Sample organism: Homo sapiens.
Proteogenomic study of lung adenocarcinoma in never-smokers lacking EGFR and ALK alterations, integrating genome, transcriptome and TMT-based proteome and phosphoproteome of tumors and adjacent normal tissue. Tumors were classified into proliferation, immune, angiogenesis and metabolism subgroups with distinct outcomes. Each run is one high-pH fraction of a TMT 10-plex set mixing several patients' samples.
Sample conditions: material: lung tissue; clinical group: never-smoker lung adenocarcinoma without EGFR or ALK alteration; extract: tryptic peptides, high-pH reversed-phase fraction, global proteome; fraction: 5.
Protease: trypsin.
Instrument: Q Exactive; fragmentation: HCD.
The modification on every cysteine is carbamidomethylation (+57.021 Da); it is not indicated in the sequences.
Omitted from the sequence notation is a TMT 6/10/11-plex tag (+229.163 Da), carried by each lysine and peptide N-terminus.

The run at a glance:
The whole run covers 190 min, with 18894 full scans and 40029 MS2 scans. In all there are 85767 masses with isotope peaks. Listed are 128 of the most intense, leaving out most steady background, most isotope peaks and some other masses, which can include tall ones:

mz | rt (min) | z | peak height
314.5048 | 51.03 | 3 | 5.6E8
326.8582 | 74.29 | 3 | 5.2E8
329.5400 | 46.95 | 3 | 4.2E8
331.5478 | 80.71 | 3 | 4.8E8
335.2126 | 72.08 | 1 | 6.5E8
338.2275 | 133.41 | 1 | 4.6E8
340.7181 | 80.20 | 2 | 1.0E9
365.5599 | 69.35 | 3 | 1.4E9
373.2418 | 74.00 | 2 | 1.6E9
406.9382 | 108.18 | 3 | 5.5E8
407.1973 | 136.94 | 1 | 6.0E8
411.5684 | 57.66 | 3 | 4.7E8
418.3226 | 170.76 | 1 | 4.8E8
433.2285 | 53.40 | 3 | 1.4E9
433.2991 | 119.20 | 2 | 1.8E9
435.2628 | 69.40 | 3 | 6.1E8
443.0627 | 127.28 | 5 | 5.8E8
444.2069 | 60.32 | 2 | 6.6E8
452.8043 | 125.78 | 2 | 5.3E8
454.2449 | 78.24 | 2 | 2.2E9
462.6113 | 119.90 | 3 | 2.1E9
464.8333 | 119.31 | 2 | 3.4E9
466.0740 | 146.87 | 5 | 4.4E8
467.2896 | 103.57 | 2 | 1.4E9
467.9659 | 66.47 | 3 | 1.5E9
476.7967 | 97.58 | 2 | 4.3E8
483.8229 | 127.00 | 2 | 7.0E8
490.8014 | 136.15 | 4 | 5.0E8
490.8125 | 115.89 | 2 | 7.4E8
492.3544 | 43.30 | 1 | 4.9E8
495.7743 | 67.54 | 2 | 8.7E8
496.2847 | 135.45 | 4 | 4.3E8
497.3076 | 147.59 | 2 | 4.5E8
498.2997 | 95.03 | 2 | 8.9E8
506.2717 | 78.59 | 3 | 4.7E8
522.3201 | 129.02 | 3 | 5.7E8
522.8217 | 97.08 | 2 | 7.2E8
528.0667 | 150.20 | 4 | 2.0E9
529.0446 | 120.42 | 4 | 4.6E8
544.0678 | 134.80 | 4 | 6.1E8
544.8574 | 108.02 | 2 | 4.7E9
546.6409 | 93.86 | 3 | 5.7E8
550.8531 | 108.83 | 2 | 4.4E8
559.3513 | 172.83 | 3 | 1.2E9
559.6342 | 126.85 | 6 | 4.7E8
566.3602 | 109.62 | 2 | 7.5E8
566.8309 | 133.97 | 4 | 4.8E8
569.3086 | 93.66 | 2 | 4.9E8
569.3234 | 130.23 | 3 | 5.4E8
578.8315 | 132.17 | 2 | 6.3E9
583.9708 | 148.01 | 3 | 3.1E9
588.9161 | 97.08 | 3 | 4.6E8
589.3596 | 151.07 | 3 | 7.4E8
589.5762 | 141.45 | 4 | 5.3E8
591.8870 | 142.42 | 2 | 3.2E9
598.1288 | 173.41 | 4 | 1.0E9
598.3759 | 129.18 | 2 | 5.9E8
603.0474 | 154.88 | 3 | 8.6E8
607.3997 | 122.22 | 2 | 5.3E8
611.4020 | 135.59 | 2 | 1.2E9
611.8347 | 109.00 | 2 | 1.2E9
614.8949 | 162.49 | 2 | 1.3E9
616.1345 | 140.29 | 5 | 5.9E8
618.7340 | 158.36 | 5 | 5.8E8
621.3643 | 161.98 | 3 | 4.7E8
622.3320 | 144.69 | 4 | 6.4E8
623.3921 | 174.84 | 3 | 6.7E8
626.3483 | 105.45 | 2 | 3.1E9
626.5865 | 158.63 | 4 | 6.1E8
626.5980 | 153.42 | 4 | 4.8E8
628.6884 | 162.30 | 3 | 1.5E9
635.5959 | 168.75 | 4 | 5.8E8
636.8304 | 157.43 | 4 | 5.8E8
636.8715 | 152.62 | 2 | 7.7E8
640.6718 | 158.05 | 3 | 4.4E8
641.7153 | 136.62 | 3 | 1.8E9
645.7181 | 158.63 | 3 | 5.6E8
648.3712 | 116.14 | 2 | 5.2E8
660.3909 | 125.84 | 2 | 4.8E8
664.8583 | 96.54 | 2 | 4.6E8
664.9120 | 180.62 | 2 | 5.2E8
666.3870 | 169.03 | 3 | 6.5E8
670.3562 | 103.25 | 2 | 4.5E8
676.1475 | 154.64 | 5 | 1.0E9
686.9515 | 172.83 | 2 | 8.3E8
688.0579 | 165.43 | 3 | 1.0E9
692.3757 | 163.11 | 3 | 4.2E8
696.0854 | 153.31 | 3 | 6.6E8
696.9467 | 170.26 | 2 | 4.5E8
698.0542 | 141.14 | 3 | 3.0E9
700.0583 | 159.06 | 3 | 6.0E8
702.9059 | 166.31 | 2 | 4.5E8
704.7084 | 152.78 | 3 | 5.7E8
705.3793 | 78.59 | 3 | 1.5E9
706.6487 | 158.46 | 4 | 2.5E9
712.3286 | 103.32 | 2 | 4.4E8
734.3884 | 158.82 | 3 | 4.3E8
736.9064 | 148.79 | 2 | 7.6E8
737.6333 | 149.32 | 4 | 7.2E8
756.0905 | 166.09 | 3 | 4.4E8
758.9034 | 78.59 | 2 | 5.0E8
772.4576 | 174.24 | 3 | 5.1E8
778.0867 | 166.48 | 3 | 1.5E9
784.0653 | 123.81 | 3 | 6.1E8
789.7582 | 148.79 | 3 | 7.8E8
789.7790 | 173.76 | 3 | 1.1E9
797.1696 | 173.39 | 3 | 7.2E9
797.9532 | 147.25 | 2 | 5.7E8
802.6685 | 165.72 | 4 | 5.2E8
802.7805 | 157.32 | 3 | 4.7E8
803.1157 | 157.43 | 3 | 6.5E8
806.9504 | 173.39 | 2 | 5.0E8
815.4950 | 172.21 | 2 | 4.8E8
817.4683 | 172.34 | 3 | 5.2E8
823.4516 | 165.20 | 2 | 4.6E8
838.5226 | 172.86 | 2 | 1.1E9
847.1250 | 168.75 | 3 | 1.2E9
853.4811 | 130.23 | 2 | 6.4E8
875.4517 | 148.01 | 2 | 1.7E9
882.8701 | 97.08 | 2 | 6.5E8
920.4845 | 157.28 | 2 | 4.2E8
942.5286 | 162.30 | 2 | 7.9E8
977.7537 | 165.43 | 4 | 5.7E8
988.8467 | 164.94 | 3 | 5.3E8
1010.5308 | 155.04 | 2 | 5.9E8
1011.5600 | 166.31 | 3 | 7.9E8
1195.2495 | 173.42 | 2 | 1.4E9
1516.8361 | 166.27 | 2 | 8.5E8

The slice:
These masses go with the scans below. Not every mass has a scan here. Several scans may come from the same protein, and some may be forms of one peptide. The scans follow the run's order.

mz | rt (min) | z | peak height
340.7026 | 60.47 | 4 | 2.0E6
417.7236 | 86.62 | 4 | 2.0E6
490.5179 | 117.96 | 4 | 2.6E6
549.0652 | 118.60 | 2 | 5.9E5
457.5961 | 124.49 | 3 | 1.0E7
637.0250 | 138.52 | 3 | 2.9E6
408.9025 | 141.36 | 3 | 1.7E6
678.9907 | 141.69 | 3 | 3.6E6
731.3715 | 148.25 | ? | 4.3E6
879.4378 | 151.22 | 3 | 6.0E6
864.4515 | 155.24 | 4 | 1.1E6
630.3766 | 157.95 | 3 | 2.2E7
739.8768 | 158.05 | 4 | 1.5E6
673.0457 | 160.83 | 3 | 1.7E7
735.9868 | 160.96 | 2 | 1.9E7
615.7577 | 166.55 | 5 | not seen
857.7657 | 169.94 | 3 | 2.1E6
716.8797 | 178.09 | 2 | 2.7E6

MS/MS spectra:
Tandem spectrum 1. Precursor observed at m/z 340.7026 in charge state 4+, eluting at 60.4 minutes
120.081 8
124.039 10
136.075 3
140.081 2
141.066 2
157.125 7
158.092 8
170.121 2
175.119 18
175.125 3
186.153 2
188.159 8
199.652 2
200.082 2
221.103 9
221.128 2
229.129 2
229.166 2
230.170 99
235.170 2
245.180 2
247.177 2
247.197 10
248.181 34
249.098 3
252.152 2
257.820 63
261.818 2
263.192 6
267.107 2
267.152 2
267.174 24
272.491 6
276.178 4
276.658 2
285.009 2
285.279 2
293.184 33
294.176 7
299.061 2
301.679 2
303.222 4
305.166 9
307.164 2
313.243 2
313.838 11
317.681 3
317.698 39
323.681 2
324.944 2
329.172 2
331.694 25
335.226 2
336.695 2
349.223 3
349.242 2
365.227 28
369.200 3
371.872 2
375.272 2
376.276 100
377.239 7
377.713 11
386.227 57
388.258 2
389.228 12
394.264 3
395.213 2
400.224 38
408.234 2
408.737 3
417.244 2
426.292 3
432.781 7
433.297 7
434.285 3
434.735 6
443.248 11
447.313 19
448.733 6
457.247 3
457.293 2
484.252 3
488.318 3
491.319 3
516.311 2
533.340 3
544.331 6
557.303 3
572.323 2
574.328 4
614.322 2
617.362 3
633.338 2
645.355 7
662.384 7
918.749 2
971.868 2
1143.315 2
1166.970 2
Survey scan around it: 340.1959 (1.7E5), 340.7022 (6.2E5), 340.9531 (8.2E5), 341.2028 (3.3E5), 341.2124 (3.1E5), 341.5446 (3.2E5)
First choice: FREHNAK (0.99)
Peak labels: immonium F = 120.081; whole tag = 230.170; b4 3+ = 267.152; b2 2+ = 267.174; b5 3+ = 305.166; b3 2+ = 331.694; a1 = 349.242; y1 = 376.276; b1 = 377.239; b4 2+ = 400.224; y2 = 447.313; b5-NH3 2+ = 448.733; b5 2+ = 457.247; b6-NH3 2+ = 484.252; b2-NH3 = 516.311; b2 = 533.340; y3-NH3 = 544.331; b3-NH3 = 645.355; b3 = 662.384

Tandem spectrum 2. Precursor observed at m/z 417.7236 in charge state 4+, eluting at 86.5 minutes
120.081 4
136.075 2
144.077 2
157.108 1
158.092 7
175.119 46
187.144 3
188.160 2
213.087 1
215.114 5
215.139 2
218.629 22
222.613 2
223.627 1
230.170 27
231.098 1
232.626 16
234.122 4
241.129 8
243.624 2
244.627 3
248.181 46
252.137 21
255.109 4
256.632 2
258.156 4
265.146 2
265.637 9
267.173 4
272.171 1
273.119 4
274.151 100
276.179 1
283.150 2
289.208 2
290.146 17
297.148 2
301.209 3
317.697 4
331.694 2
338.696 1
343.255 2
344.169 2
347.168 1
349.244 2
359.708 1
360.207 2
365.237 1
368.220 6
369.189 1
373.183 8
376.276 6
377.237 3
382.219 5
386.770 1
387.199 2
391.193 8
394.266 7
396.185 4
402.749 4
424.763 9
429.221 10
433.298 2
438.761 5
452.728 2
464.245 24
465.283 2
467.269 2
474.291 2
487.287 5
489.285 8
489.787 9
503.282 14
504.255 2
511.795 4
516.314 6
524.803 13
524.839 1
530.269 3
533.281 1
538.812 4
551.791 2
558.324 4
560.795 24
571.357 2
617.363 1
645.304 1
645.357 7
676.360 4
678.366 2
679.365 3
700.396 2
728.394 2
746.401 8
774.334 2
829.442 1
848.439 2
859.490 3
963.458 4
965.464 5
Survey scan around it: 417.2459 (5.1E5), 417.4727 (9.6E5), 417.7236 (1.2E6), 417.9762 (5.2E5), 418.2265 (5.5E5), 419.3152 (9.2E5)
First choice: FRETLEDTRDR as its M+1 isotope (0.99)
Peak labels: immonium F = 120.081; y1-H2O = 157.108; y1-NH3 = 158.092; y1 = 175.119; int. TL-CO = 187.144; int. ET-H2O = 213.087; y3-NH3 2+ = 215.114; int. TL = 215.139; y3 2+ = 223.627; whole tag = 230.170; int. ET = 231.098; int. TR = 258.156; y4-H2O 2+ = 265.146; y4-NH3 2+ = 265.637; b2 2+ = 267.173; y2-NH3 = 273.119; y4 2+ = 274.151; y2 = 290.146; b3 2+ = 331.694; a1 = 349.244; int. RET-H2O = 369.189; int. DTR = 373.183; b1 = 377.237; b4 2+ = 382.219; int. RET = 387.199; y6 2+ = 396.185; y3-NH3 = 429.221; b5 2+ = 438.761; y7 2+ = 452.728; b6 2+ = 503.282; b2-NH3 = 516.314; y4-NH3 = 530.269; b7-H2O 2+ = 551.791; b7 2+ = 560.795; b3-NH3 = 645.357; b4-NH3 = 746.401; y6-NH3 = 774.334; b5-NH3 = 859.490

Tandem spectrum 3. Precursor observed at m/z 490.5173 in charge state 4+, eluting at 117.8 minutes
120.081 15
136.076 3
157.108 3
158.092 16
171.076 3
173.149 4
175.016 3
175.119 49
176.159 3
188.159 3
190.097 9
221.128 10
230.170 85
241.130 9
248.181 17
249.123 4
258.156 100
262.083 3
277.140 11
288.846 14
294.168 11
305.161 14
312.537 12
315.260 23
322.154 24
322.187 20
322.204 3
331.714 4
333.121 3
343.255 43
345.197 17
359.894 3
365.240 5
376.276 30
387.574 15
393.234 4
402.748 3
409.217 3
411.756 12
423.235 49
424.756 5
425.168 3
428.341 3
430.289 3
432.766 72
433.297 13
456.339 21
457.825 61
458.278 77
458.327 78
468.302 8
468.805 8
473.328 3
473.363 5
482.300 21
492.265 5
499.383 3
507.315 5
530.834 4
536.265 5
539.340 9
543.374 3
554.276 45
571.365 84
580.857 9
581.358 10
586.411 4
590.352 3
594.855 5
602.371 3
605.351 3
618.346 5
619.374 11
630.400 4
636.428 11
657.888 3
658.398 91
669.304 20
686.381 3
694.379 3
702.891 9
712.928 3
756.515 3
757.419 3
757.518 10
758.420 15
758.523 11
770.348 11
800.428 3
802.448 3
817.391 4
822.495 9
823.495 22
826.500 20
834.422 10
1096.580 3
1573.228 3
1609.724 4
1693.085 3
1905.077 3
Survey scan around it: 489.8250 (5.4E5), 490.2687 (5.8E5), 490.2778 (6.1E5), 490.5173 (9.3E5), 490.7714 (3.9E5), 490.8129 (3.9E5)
First choice: LLDHRVPQTDMTFR as its M+1 isotope (0.99)
Peak labels: immonium F = 120.081; y1-H2O = 157.108; y1-NH3 = 158.092; y1 = 175.119; whole tag = 230.170; b5 3+ = 288.846; y2-NH3 = 305.161; a1 = 315.260; y2 = 322.187; b1 = 343.255; int. HRV = 393.234; y3 = 423.235; a2 = 428.341; b5 2+ = 432.766; b2 = 456.339; b6 2+ = 482.300; y4-H2O = 536.265; a3 = 543.374; y4 = 554.276; b3 = 571.365; b8 2+ = 594.855; y5 = 669.304; b10-NH3 2+ = 694.379; b10 2+ = 702.891; y6 = 770.348

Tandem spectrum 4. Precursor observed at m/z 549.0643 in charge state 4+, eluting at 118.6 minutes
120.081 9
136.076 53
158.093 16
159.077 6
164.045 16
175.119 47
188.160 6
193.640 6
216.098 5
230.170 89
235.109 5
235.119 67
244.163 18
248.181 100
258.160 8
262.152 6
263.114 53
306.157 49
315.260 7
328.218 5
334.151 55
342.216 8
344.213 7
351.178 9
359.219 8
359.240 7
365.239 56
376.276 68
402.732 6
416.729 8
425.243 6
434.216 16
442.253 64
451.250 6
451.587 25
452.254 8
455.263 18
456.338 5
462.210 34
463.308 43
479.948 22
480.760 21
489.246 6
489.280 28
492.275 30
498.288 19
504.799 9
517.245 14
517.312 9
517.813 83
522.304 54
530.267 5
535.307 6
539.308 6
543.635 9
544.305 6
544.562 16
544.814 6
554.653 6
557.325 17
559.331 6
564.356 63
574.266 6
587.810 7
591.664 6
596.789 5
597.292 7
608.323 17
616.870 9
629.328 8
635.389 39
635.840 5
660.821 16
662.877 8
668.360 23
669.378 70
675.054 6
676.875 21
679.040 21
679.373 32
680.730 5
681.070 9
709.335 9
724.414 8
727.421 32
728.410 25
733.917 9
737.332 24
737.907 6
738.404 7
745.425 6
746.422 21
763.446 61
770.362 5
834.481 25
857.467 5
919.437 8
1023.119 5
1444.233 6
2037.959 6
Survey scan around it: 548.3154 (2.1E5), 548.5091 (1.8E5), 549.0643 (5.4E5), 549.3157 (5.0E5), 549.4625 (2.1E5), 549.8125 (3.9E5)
First choice: no confident match

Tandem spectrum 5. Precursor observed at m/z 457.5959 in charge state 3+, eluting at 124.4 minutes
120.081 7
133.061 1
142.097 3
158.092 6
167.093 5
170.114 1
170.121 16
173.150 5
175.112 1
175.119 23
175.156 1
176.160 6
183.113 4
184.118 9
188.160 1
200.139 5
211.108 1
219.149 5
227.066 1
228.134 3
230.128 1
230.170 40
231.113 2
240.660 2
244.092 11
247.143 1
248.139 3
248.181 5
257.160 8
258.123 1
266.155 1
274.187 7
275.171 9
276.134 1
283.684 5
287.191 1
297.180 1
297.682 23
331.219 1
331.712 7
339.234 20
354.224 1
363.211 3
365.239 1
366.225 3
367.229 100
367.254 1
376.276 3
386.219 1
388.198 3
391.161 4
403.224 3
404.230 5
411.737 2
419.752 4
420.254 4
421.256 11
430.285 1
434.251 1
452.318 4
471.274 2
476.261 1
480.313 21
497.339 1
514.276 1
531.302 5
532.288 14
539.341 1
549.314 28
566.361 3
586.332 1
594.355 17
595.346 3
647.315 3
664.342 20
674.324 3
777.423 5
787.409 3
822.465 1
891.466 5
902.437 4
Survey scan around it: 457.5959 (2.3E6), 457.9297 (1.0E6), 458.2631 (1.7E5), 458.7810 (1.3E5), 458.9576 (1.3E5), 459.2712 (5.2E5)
First choice: HINIDQFVR (0.99)
Peak labels: immonium F = 120.081; y1-NH3 = 158.092; y1 = 175.119; b1 2+ = 184.118; int. IN-CO = 200.139; int. FV-CO = 219.149; int. IN = 228.134; whole tag = 230.170; b2 2+ = 240.660; int. DQ = 244.092; int. FV = 247.143; int. QF-CO = 248.139; y2-NH3 = 257.160; y2 = 274.187; int. QF = 276.134; b3 2+ = 297.682; a1 = 339.234; b4 2+ = 354.224; b1 = 367.229; int. DQF = 391.161; b5-NH3 2+ = 403.224; y3-NH3 = 404.230; b5 2+ = 411.737; y3 = 421.256; a2 = 452.318; b2 = 480.313; y4-H2O = 531.302; y4-NH3 = 532.288; y4 = 549.314; a3 = 566.361; b3 = 594.355; y5-NH3 = 647.315; y5 = 664.342; y6 = 777.423; b5 = 822.465; y7 = 891.466

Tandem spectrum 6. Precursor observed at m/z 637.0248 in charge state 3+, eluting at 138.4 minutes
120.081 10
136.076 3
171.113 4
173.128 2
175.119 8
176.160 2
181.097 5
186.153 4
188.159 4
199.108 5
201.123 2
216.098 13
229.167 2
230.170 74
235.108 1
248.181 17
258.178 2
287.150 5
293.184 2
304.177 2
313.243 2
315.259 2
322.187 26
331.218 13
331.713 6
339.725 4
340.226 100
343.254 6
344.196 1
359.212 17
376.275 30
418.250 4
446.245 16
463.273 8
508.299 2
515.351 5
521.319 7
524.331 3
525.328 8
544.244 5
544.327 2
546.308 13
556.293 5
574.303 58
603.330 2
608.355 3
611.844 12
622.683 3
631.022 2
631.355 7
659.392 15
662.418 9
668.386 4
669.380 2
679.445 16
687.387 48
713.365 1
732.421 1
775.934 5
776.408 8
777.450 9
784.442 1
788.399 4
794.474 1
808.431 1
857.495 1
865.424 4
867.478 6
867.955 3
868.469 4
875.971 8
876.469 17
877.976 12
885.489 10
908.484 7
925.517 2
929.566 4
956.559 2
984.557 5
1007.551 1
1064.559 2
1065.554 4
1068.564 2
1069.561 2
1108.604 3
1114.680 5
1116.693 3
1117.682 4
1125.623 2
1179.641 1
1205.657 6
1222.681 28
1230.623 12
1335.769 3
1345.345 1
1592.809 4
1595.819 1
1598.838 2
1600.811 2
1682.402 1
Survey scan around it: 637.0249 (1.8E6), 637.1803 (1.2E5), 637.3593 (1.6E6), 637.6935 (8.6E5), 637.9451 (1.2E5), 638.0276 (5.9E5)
First choice: ESQLPTVMDFRK (0.99)
Peak labels: immonium F = 120.081; int. PT-CO = 171.113; int. TV-CO = 173.128; int. PT-H2O = 181.097; int. PT = 199.108; int. TV = 201.123; int. SQ = 216.098; whole tag = 230.170; y2-NH3 2+ = 258.178; int. FR = 304.177; a1 = 331.218; y3-NH3 2+ = 331.713; y3 2+ = 340.226; b1 = 359.212; y1 = 376.275; a2 = 418.250; b2 = 446.245; y2-NH3 = 515.351; int. PTVMD = 544.244; a3 = 546.308; b3-H2O = 556.293; b3 = 574.303; y8-NH3 2+ = 603.330; y8 2+ = 611.844; precursor-H2O 3+ = 631.022; precursor-NH3 3+ = 631.355; a4 = 659.392; y3-NH3 = 662.418; y9 2+ = 668.386; b4-H2O = 669.380; y3 = 679.445; b4 = 687.387; y10 2+ = 732.421; y11 2+ = 775.934; y4-NH3 = 777.450; b5 = 784.442; y4 = 794.474; a6 = 857.495; b6-H2O = 867.478; b6-NH3 = 868.469; b6 = 885.489; y5-NH3 = 908.484; y5 = 925.517; a7 = 956.559; b7 = 984.557; y6-NH3 = 1007.551; y7-NH3 = 1108.604; y7 = 1125.623; y8-NH3 = 1205.657; y8 = 1222.681; b9 = 1230.623; y9 = 1335.769

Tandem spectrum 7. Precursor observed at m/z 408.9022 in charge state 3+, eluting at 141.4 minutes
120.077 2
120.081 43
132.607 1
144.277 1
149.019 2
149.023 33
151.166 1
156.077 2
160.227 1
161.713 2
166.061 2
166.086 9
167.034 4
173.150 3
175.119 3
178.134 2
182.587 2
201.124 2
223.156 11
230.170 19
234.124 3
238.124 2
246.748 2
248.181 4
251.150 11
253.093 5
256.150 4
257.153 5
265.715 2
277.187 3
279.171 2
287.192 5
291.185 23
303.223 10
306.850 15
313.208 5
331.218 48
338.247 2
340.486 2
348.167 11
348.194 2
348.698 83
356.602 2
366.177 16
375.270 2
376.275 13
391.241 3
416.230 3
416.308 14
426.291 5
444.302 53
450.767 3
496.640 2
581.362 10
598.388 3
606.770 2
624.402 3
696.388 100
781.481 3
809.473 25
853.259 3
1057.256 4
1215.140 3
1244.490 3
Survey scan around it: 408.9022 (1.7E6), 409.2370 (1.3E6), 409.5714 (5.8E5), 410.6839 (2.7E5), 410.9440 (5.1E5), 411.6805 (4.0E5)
First choice: TIHDLHLF (0.99)
Peak labels: immonium F = 120.081; y1 = 166.086; int. IH-CO = 223.156; whole tag = 230.170; int. IH = 251.150; int. HD = 253.093; y2 = 279.171; b3 2+ = 291.185; a1 = 303.223; b1 = 331.218; b4 2+ = 348.698; int. IHD = 366.177; y3 = 416.230; a2 = 416.308; b2-H2O = 426.291; b2 = 444.302; b3 = 581.362; b4 = 696.388; a5 = 781.481; b5 = 809.473

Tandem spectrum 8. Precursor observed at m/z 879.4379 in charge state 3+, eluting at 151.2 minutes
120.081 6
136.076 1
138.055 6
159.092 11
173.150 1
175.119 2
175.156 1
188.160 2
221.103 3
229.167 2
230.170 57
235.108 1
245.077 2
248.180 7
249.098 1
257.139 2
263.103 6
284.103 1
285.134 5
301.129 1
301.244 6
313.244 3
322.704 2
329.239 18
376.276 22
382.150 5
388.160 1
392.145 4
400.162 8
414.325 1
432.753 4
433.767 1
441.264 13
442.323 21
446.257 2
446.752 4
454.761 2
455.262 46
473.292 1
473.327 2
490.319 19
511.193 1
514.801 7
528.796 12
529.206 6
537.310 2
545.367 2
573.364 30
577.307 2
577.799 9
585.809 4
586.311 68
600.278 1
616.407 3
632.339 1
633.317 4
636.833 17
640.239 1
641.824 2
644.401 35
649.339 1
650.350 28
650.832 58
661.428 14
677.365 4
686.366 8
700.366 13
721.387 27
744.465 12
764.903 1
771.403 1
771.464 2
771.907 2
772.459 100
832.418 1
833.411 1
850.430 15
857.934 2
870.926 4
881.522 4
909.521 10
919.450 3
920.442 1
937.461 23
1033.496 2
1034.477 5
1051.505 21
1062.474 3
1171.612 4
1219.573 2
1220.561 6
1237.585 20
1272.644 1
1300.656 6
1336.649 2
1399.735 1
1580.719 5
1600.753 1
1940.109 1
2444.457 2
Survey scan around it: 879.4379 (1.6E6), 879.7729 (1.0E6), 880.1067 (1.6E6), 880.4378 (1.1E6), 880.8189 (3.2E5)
First choice: VLMAQHFDEVWNSEACNK (0.99)
Peak labels: immonium F = 120.081; immonium W = 159.092; whole tag = 230.170; int. FD-CO = 235.108; int. DE = 245.077; int. HF-CO = 257.139; int. FD = 263.103; int. HF = 285.134; int. WN = 301.129; a1 = 301.244; b1 = 329.239; y1 = 376.276; int. WNS = 388.160; int. FDE = 392.145; int. HFD = 400.162; a2 = 414.325; b2 = 442.323; b6-H2O 2+ = 446.257; b6-NH3 2+ = 446.752; b6 2+ = 455.262; y2-NH3 = 473.292; y2 = 490.319; b7 2+ = 528.796; int. HFDE = 529.206; a3 = 545.367; b3 = 573.364; b8-H2O 2+ = 577.307; b8-NH3 2+ = 577.799; b8 2+ = 586.311; a4 = 616.407; y3-H2O = 632.339; y3-NH3 = 633.317; b9-H2O 2+ = 641.824; b4 = 644.401; y3 = 650.350; b9 2+ = 650.832; b10 2+ = 700.366; y4 = 721.387; a5 = 744.465; b5 = 772.459; y5-H2O = 832.418; y5-NH3 = 833.411; y5 = 850.430; a6 = 881.522; b6 = 909.521; y6-H2O = 919.450; y6-NH3 = 920.442; y6 = 937.461; y7-H2O = 1033.496; y7-NH3 = 1034.477; y7 = 1051.505; b8 = 1171.612; y8-H2O = 1219.573; y8-NH3 = 1220.561; y8 = 1237.585; b9 = 1300.656; y9 = 1336.649; b10 = 1399.735; y11 = 1580.719

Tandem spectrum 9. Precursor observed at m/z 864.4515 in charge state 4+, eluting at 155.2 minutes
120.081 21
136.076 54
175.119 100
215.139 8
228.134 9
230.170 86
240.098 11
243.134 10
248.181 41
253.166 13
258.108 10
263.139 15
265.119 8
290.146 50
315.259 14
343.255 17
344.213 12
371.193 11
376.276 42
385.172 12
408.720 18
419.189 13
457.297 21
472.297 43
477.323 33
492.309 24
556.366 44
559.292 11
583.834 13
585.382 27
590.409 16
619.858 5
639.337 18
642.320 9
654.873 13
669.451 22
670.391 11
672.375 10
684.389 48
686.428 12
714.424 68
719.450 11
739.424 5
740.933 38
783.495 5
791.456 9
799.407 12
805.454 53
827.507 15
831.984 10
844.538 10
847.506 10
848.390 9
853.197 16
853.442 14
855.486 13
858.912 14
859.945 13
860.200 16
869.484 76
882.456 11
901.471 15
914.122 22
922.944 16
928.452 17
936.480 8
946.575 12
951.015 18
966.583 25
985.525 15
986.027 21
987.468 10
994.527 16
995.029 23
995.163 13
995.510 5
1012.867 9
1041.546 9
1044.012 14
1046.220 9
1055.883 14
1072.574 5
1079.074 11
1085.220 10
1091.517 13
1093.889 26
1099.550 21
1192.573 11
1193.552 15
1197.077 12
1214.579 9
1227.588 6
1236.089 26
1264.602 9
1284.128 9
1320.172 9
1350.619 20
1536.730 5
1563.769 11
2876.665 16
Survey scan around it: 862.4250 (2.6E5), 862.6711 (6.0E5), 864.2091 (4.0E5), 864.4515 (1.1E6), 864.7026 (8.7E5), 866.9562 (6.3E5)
First choice: LELELRPTGEIEQYSVSATYELQREDR as its M+1 isotope (0.99)
Peak labels: immonium Y = 136.076; y1 = 175.119; int. EL-CO = 215.139; whole tag = 230.170; int. EQ-H2O = 240.098; int. EL = 243.134; int. EQ = 258.108; int. TY = 265.119; y2 = 290.146; a1 = 315.259; b1 = 343.255; int. IEQ = 371.193; int. PTGE = 385.172; y6 2+ = 408.720; y3 = 419.189; b2 = 472.297; b6 2+ = 492.309; b3 = 585.382; b10 2+ = 684.389; a4 = 686.428; b4 = 714.424; b11 2+ = 740.933; y6-NH3 = 799.407; b12 2+ = 805.454; b5 = 827.507; y14 2+ = 858.912; precursor-NH3 4+ = 859.945; precursor-NH3 4+ 13C = 860.200; b13 2+ = 869.484; y23 3+ = 914.122; y15 2+ = 922.944; y7-NH3 = 928.452; b14 2+ = 951.015; b6-NH3 = 966.583; b15-H2O 2+ = 985.525; b15-NH3 2+ = 986.027; y16 2+ = 987.468; b15 2+ = 994.527; b15 2+ 13C = 995.029; y17 2+ = 1044.012; b17-NH3 2+ = 1079.074; y8-NH3 = 1091.517; b26 3+ = 1093.889; y21 2+ = 1236.089; y11-NH3 = 1350.619; y13-NH3 = 1536.730

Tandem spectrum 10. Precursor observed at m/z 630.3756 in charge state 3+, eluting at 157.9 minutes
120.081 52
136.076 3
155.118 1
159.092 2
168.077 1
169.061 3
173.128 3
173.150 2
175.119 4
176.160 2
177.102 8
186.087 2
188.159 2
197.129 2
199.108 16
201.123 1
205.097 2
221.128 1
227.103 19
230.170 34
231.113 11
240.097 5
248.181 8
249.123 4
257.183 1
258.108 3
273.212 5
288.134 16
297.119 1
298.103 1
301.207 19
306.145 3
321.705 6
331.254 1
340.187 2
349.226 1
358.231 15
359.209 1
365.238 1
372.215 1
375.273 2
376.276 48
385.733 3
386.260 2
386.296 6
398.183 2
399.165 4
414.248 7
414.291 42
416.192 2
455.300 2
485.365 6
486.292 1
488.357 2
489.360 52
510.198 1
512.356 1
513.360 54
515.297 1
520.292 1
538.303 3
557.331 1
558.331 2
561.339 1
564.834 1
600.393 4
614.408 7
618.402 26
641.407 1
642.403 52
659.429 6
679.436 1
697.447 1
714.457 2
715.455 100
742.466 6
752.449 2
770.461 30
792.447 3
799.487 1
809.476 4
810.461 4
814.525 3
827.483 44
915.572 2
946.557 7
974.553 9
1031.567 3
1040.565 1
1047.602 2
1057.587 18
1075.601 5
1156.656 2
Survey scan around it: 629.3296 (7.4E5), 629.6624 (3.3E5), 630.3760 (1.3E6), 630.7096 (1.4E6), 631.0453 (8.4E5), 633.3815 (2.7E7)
First choice: ALVEQGFTVPEIK (0.99)
Peak labels: immonium F = 120.081; int. TV-CO = 173.128; int. GF-CO = 177.102; int. QG = 186.087; int. VP = 197.129; int. PE-CO = 199.108; int. TV = 201.123; int. GF = 205.097; int. FT-CO = 221.128; int. PE = 227.103; whole tag = 230.170; int. FT-H2O = 231.113; int. EQ-H2O = 240.097; int. FT = 249.123; int. EQ = 258.108; a1 = 273.212; int. GFT-H2O = 288.134; b1 = 301.207; int. GFT = 306.145; int. PEI = 340.187; y4-H2O 2+ = 349.226; y4 2+ = 358.231; y1 = 376.276; a2 = 386.296; b2 = 414.291; a3 = 485.365; y2 = 489.360; b3 = 513.360; y3-H2O = 600.393; a4 = 614.408; y3 = 618.402; b4 = 642.403; y4-H2O = 697.447; y4 = 715.455; a5 = 742.466; b5-H2O = 752.449; b5 = 770.461; a6 = 799.487; b6-H2O = 809.476; b6-NH3 = 810.461; y5 = 814.525; b6 = 827.483; y6 = 915.572; a7 = 946.557; b7 = 974.553; a8 = 1047.602; b8-H2O = 1057.587; b8 = 1075.601; b9-H2O = 1156.656

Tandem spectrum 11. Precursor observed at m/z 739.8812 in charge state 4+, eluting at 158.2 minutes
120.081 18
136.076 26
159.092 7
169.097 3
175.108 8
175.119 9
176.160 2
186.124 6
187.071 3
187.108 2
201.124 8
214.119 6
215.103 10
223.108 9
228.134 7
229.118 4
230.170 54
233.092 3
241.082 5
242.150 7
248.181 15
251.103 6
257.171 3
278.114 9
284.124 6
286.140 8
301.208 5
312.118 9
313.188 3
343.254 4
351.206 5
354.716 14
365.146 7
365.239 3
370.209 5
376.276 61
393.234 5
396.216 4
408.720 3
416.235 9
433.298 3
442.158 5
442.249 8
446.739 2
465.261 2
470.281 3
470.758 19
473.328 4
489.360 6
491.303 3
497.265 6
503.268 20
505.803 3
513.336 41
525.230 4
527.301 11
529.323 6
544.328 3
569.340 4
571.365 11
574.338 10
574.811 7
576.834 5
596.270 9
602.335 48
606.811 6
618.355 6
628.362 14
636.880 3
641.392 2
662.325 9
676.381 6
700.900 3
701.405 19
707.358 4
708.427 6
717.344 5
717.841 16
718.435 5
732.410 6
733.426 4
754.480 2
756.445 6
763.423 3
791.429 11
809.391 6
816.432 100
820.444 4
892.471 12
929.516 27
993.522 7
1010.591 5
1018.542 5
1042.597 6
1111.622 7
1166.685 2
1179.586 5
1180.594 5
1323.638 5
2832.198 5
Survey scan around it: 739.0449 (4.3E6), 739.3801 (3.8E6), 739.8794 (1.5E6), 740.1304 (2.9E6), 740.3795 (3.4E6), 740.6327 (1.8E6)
First choice: ADSVVDLLSYNVQGSGETTYDHK (0.99)
Peak labels: immonium Y = 136.076; int. SV-H2O = 169.097; int. NV-CO = 186.124; int. GE = 187.071; int. SV = 187.108; int. LS = 201.124; int. NV = 214.119; int. VD = 215.103; int. SY-CO = 223.108; int. VQ = 228.134; int. DL = 229.118; whole tag = 230.170; int. SY-H2O = 233.092; int. SY = 251.103; y2 2+ = 257.171; int. YN = 278.114; b1 = 301.208; int. SYN = 365.146; y1 = 376.276; y4 2+ = 396.216; b2 = 416.235; y5 2+ = 446.739; y6 2+ = 497.265; b3 = 503.268; y2 = 513.336; a4 = 574.338; b4 = 602.335; y3 = 628.362; y10 2+ = 662.325; b5 = 701.405; y11-H2O 2+ = 717.344; y11-NH3 2+ = 717.841; y4 = 791.429; b6 = 816.432; y5 = 892.471; b7 = 929.516; y6 = 993.522; b8 = 1042.597; b9-H2O = 1111.622; y8 = 1179.586; y8 13C = 1180.594; y10 = 1323.638

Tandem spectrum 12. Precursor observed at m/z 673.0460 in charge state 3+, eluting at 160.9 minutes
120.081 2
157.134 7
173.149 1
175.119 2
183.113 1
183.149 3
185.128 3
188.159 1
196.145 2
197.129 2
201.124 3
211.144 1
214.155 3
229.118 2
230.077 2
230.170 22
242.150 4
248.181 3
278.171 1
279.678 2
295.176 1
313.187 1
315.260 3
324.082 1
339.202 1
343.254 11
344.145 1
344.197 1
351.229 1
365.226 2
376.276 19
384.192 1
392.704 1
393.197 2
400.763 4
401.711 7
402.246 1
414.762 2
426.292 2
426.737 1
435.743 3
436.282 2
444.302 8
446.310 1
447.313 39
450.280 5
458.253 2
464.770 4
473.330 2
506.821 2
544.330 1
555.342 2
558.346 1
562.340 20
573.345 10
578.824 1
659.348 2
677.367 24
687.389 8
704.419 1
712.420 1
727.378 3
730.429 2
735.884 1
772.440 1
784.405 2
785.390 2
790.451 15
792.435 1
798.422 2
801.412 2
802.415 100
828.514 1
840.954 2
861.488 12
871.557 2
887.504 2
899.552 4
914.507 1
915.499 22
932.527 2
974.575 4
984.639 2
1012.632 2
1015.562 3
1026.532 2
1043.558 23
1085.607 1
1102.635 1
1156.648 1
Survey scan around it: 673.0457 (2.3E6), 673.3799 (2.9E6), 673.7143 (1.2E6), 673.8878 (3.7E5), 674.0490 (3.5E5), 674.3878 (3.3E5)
First choice: ITENDIQIALDDAK (0.99)
Peak labels: int. IA-CO = 157.134; int. IA = 185.128; int. DI-CO = 201.124; int. IQ-CO = 214.155; int. DI = 229.118; int. ND = 230.077; whole tag = 230.170; int. IQ = 242.150; int. QIA = 313.187; a1 = 315.260; b1 = 343.254; int. LDD = 344.145; y1 = 376.276; b2-H2O = 426.292; b2 = 444.302; y2 = 447.313; y3-H2O = 544.330; y3 = 562.340; b3 = 573.345; y4 = 677.367; b4 = 687.389; y5-H2O = 772.440; b5-H2O = 784.405; b5-NH3 = 785.390; y5 = 790.451; b5 = 802.415; y6 = 861.488; a6 = 887.504; b6 = 915.499; y7 = 974.575; a7 = 1015.562; b7-NH3 = 1026.532; b7 = 1043.558; y8-NH3 = 1085.607; y8 = 1102.635; b8 = 1156.648

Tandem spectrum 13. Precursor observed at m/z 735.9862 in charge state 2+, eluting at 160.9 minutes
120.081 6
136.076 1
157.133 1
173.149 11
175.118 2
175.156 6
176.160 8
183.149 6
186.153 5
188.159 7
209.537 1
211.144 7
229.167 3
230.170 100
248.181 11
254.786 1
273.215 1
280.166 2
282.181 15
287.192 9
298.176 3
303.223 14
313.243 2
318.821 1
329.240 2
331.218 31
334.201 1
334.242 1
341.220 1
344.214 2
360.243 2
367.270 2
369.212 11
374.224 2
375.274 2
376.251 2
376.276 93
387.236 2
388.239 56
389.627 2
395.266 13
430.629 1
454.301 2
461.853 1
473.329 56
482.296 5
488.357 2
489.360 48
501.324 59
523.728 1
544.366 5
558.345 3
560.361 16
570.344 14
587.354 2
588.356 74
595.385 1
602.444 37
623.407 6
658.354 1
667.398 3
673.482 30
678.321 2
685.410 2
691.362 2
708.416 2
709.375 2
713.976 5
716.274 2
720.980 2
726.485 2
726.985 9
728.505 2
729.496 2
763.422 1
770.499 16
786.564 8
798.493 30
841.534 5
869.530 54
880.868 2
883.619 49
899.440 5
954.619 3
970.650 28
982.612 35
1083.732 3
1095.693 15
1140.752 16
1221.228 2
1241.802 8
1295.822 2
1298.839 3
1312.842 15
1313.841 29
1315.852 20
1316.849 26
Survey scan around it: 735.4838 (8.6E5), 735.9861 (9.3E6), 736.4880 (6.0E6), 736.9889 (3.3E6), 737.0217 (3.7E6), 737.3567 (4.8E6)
First choice: TGISPLALIK (0.99)
Peak labels: int. PL-CO = 183.149; int. PL = 211.144; whole tag = 230.170; int. ISP-H2O = 280.166; int. PLA = 282.181; int. ISP = 298.176; a1 = 303.223; b1 = 331.218; a2 = 360.243; int. SPLA = 369.212; y1 = 376.276; b2 = 388.239; int. PLAL = 395.266; a3 = 473.329; y2 = 489.360; b3 = 501.324; a4 = 560.361; b4-H2O = 570.344; b4 = 588.356; y3 = 602.444; b5-H2O = 667.398; y4 = 673.482; b5 = 685.410; precursor-H2O 2+ = 726.985; a6 = 770.499; y5 = 786.564; b6 = 798.493; a7 = 841.534; b7 = 869.530; y6 = 883.619; a8 = 954.619; y7 = 970.650; b8 = 982.612; y8 = 1083.732; b9 = 1095.693; y9 = 1140.752

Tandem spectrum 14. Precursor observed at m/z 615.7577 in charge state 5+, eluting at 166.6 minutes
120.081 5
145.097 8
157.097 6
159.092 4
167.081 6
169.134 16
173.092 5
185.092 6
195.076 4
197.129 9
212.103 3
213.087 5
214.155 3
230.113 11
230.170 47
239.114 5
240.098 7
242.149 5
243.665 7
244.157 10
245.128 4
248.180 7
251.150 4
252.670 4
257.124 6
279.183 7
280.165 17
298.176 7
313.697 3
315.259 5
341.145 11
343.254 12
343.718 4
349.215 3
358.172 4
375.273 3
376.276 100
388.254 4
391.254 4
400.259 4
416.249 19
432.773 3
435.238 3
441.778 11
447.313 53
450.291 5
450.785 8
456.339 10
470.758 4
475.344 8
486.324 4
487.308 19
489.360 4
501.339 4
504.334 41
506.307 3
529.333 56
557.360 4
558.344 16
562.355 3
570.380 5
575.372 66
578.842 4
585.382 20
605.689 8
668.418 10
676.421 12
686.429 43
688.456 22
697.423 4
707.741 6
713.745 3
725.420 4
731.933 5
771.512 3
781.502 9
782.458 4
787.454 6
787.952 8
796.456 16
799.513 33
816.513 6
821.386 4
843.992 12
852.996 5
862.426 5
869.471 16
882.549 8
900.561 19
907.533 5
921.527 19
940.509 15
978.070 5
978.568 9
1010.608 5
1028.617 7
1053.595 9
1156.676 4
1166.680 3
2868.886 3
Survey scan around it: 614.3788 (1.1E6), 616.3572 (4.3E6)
First choice: WLPAGDALLQM[+15.9949]ITIHLPSPVTAQK (0.99)
Peak labels: immonium W = 159.092; whole tag = 230.170; y2-NH3 2+ = 244.157; y2 2+ = 252.670; int. LPS-H2O = 280.165; int. LPS = 298.176; int. PAGD = 341.145; y1 = 376.276; b1 = 416.249; int. HLPS = 435.238; y2-H2O = 486.324; y2-NH3 = 487.308; a2 = 501.339; y2 = 504.334; b2 = 529.333; y3-H2O = 557.360; y3-NH3 = 558.344; y3 = 575.372; y4 = 676.421; b4 = 697.423; b6 = 869.471; b7 = 940.509; b8 = 1053.595; b9 = 1166.680

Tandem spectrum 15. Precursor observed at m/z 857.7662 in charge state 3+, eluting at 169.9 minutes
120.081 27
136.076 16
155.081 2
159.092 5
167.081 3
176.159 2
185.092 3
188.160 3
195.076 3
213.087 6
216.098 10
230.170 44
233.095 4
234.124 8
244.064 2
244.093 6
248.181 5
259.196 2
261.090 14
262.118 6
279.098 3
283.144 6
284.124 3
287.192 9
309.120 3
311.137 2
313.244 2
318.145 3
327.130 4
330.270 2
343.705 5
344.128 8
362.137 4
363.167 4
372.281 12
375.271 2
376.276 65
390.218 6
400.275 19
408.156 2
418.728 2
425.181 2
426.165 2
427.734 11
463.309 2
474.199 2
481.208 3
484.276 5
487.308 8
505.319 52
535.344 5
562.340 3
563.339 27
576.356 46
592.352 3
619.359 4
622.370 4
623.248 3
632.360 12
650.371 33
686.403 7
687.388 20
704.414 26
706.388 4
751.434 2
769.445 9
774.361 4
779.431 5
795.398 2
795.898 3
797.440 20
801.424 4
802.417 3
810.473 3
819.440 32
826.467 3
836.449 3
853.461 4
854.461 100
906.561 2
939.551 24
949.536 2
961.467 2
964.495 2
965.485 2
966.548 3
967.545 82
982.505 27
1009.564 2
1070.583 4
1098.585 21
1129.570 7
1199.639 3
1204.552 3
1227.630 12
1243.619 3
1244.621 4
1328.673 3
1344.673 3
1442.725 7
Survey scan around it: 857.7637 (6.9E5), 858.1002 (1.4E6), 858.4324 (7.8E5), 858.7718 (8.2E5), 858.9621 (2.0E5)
First choice: GIYSFGLMETNFYDQAEK (0.99)
Peak labels: immonium F = 120.081; immonium Y = 136.076; int. TN = 216.098; whole tag = 230.170; int. ME-CO = 233.095; int. NF-CO = 234.124; int. DQ = 244.093; a1 = 259.196; int. ME = 261.090; int. NF = 262.118; int. YD = 279.098; int. FY-CO = 283.144; b1 = 287.192; int. FY = 311.137; y4-H2O 2+ = 343.705; int. MET-H2O = 344.128; int. MET = 362.137; int. TNF = 363.167; a2 = 372.281; y1 = 376.276; b2 = 400.275; int. NFY = 425.181; int. FYD = 426.165; y2-H2O = 487.308; y2 = 505.319; a3 = 535.344; b3 = 563.339; y3 = 576.356; b4-H2O = 632.360; b4 = 650.371; y4-H2O = 686.403; y4-NH3 = 687.388; y4 = 704.414; a5 = 769.445; b5-H2O = 779.431; b5 = 797.440; y5-H2O = 801.424; y5-NH3 = 802.417; y5 = 819.440; a6 = 826.467; b6-H2O = 836.449; b6 = 854.461; a7 = 939.551; b7-H2O = 949.536; y14 2+ = 961.467; y6-H2O = 964.495; y6-NH3 = 965.485; b7 = 967.545; y6 = 982.505; b8 = 1098.585; y7 = 1129.570; a9 = 1199.639; b9 = 1227.630; y8 = 1243.619; y8 13C = 1244.621; b10 = 1328.673; y9 = 1344.673; b11 = 1442.725

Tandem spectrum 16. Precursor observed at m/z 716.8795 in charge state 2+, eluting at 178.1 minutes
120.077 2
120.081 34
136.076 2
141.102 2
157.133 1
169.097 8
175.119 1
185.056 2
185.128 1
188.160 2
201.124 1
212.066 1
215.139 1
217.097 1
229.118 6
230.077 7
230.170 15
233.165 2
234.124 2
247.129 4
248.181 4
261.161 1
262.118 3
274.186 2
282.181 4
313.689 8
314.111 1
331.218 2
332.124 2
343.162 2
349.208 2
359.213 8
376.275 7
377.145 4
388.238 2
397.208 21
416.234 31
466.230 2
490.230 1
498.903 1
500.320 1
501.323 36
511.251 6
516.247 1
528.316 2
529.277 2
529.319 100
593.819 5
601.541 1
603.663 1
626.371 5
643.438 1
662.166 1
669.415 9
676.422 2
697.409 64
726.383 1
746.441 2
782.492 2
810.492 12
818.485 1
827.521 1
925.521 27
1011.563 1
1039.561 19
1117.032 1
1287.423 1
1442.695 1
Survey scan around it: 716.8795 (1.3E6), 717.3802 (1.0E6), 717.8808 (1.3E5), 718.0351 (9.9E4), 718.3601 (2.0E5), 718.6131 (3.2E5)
First choice: EGIPALDNFLD (0.99)
Peak labels: immonium F = 120.081; int. PA-CO = 141.102; int. AL-CO = 157.133; int. PA = 169.097; int. AL = 185.128; y2-H2O = 229.118; int. DN = 230.077; whole tag = 230.170; int. FL-CO = 233.165; int. NF-CO = 234.124; y2 = 247.129; int. FL = 261.161; int. NF = 262.118; int. IPA = 282.181; a1 = 331.218; int. LDN = 343.162; b1 = 359.213; int. DNF = 377.145; a2 = 388.238; int. PALD = 397.208; b2 = 416.234; y4-H2O = 490.230; a3 = 501.323; int. PALDN = 511.251; b3 = 529.319; b4 = 626.371; a5 = 669.415; b5 = 697.409; a6 = 782.492; b6 = 810.492; b7 = 925.521; a8 = 1011.563; b8 = 1039.561

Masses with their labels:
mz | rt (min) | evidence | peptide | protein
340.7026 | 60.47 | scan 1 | FREHNAK | APOB
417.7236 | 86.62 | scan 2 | FRETLEDTRDR as its M+1 isotope | APOB
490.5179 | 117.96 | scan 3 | LLDHRVPQTDMTFR as its M+1 isotope | APOB
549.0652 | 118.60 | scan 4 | unassigned | -
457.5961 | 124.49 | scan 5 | HINIDQFVR | APOB
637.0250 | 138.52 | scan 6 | ESQLPTVMDFRK | APOB
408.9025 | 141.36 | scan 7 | TIHDLHLF | APOB
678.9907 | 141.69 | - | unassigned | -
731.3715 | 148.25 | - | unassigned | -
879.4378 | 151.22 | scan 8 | VLMAQHFDEVWNSEACNK | RECQL
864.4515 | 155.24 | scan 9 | LELELRPTGEIEQYSVSATYELQREDR as its M+1 isotope | APOB
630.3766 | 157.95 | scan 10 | ALVEQGFTVPEIK | APOB
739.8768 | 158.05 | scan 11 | ADSVVDLLSYNVQGSGETTYDHK | APOB
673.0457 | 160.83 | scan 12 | ITENDIQIALDDAK | APOB
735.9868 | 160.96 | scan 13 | TGISPLALIK | APOB
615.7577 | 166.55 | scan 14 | WLPAGDALLQM[+15.9949]ITIHLPSPVTAQK | EEF2
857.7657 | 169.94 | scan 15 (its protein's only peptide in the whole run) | GIYSFGLMETNFYDQAEK | TTC38 (rests on one peptide)
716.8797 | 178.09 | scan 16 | EGIPALDNFLD | EEF2

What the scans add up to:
- Scans 1, 2, 3, 5, 6, 7, 9, 10, 11, 12 and 13: 11 peptides of Apolipoprotein B-100 (APOB, P04114). These scans cover residues 220-229, 621-632, 1001-1027, 1211-1224, 1393-1415, 1690-1696, 2101-2109, 2151-2164, 2225-2232, 2512-2522 and 2579-2591 of its 4563 residues.
- Scans 14 and 16: 2 peptides of Elongation factor 2 (EEF2, P13639). These scans cover residues 343-366 and 846-856 of its 858 residues.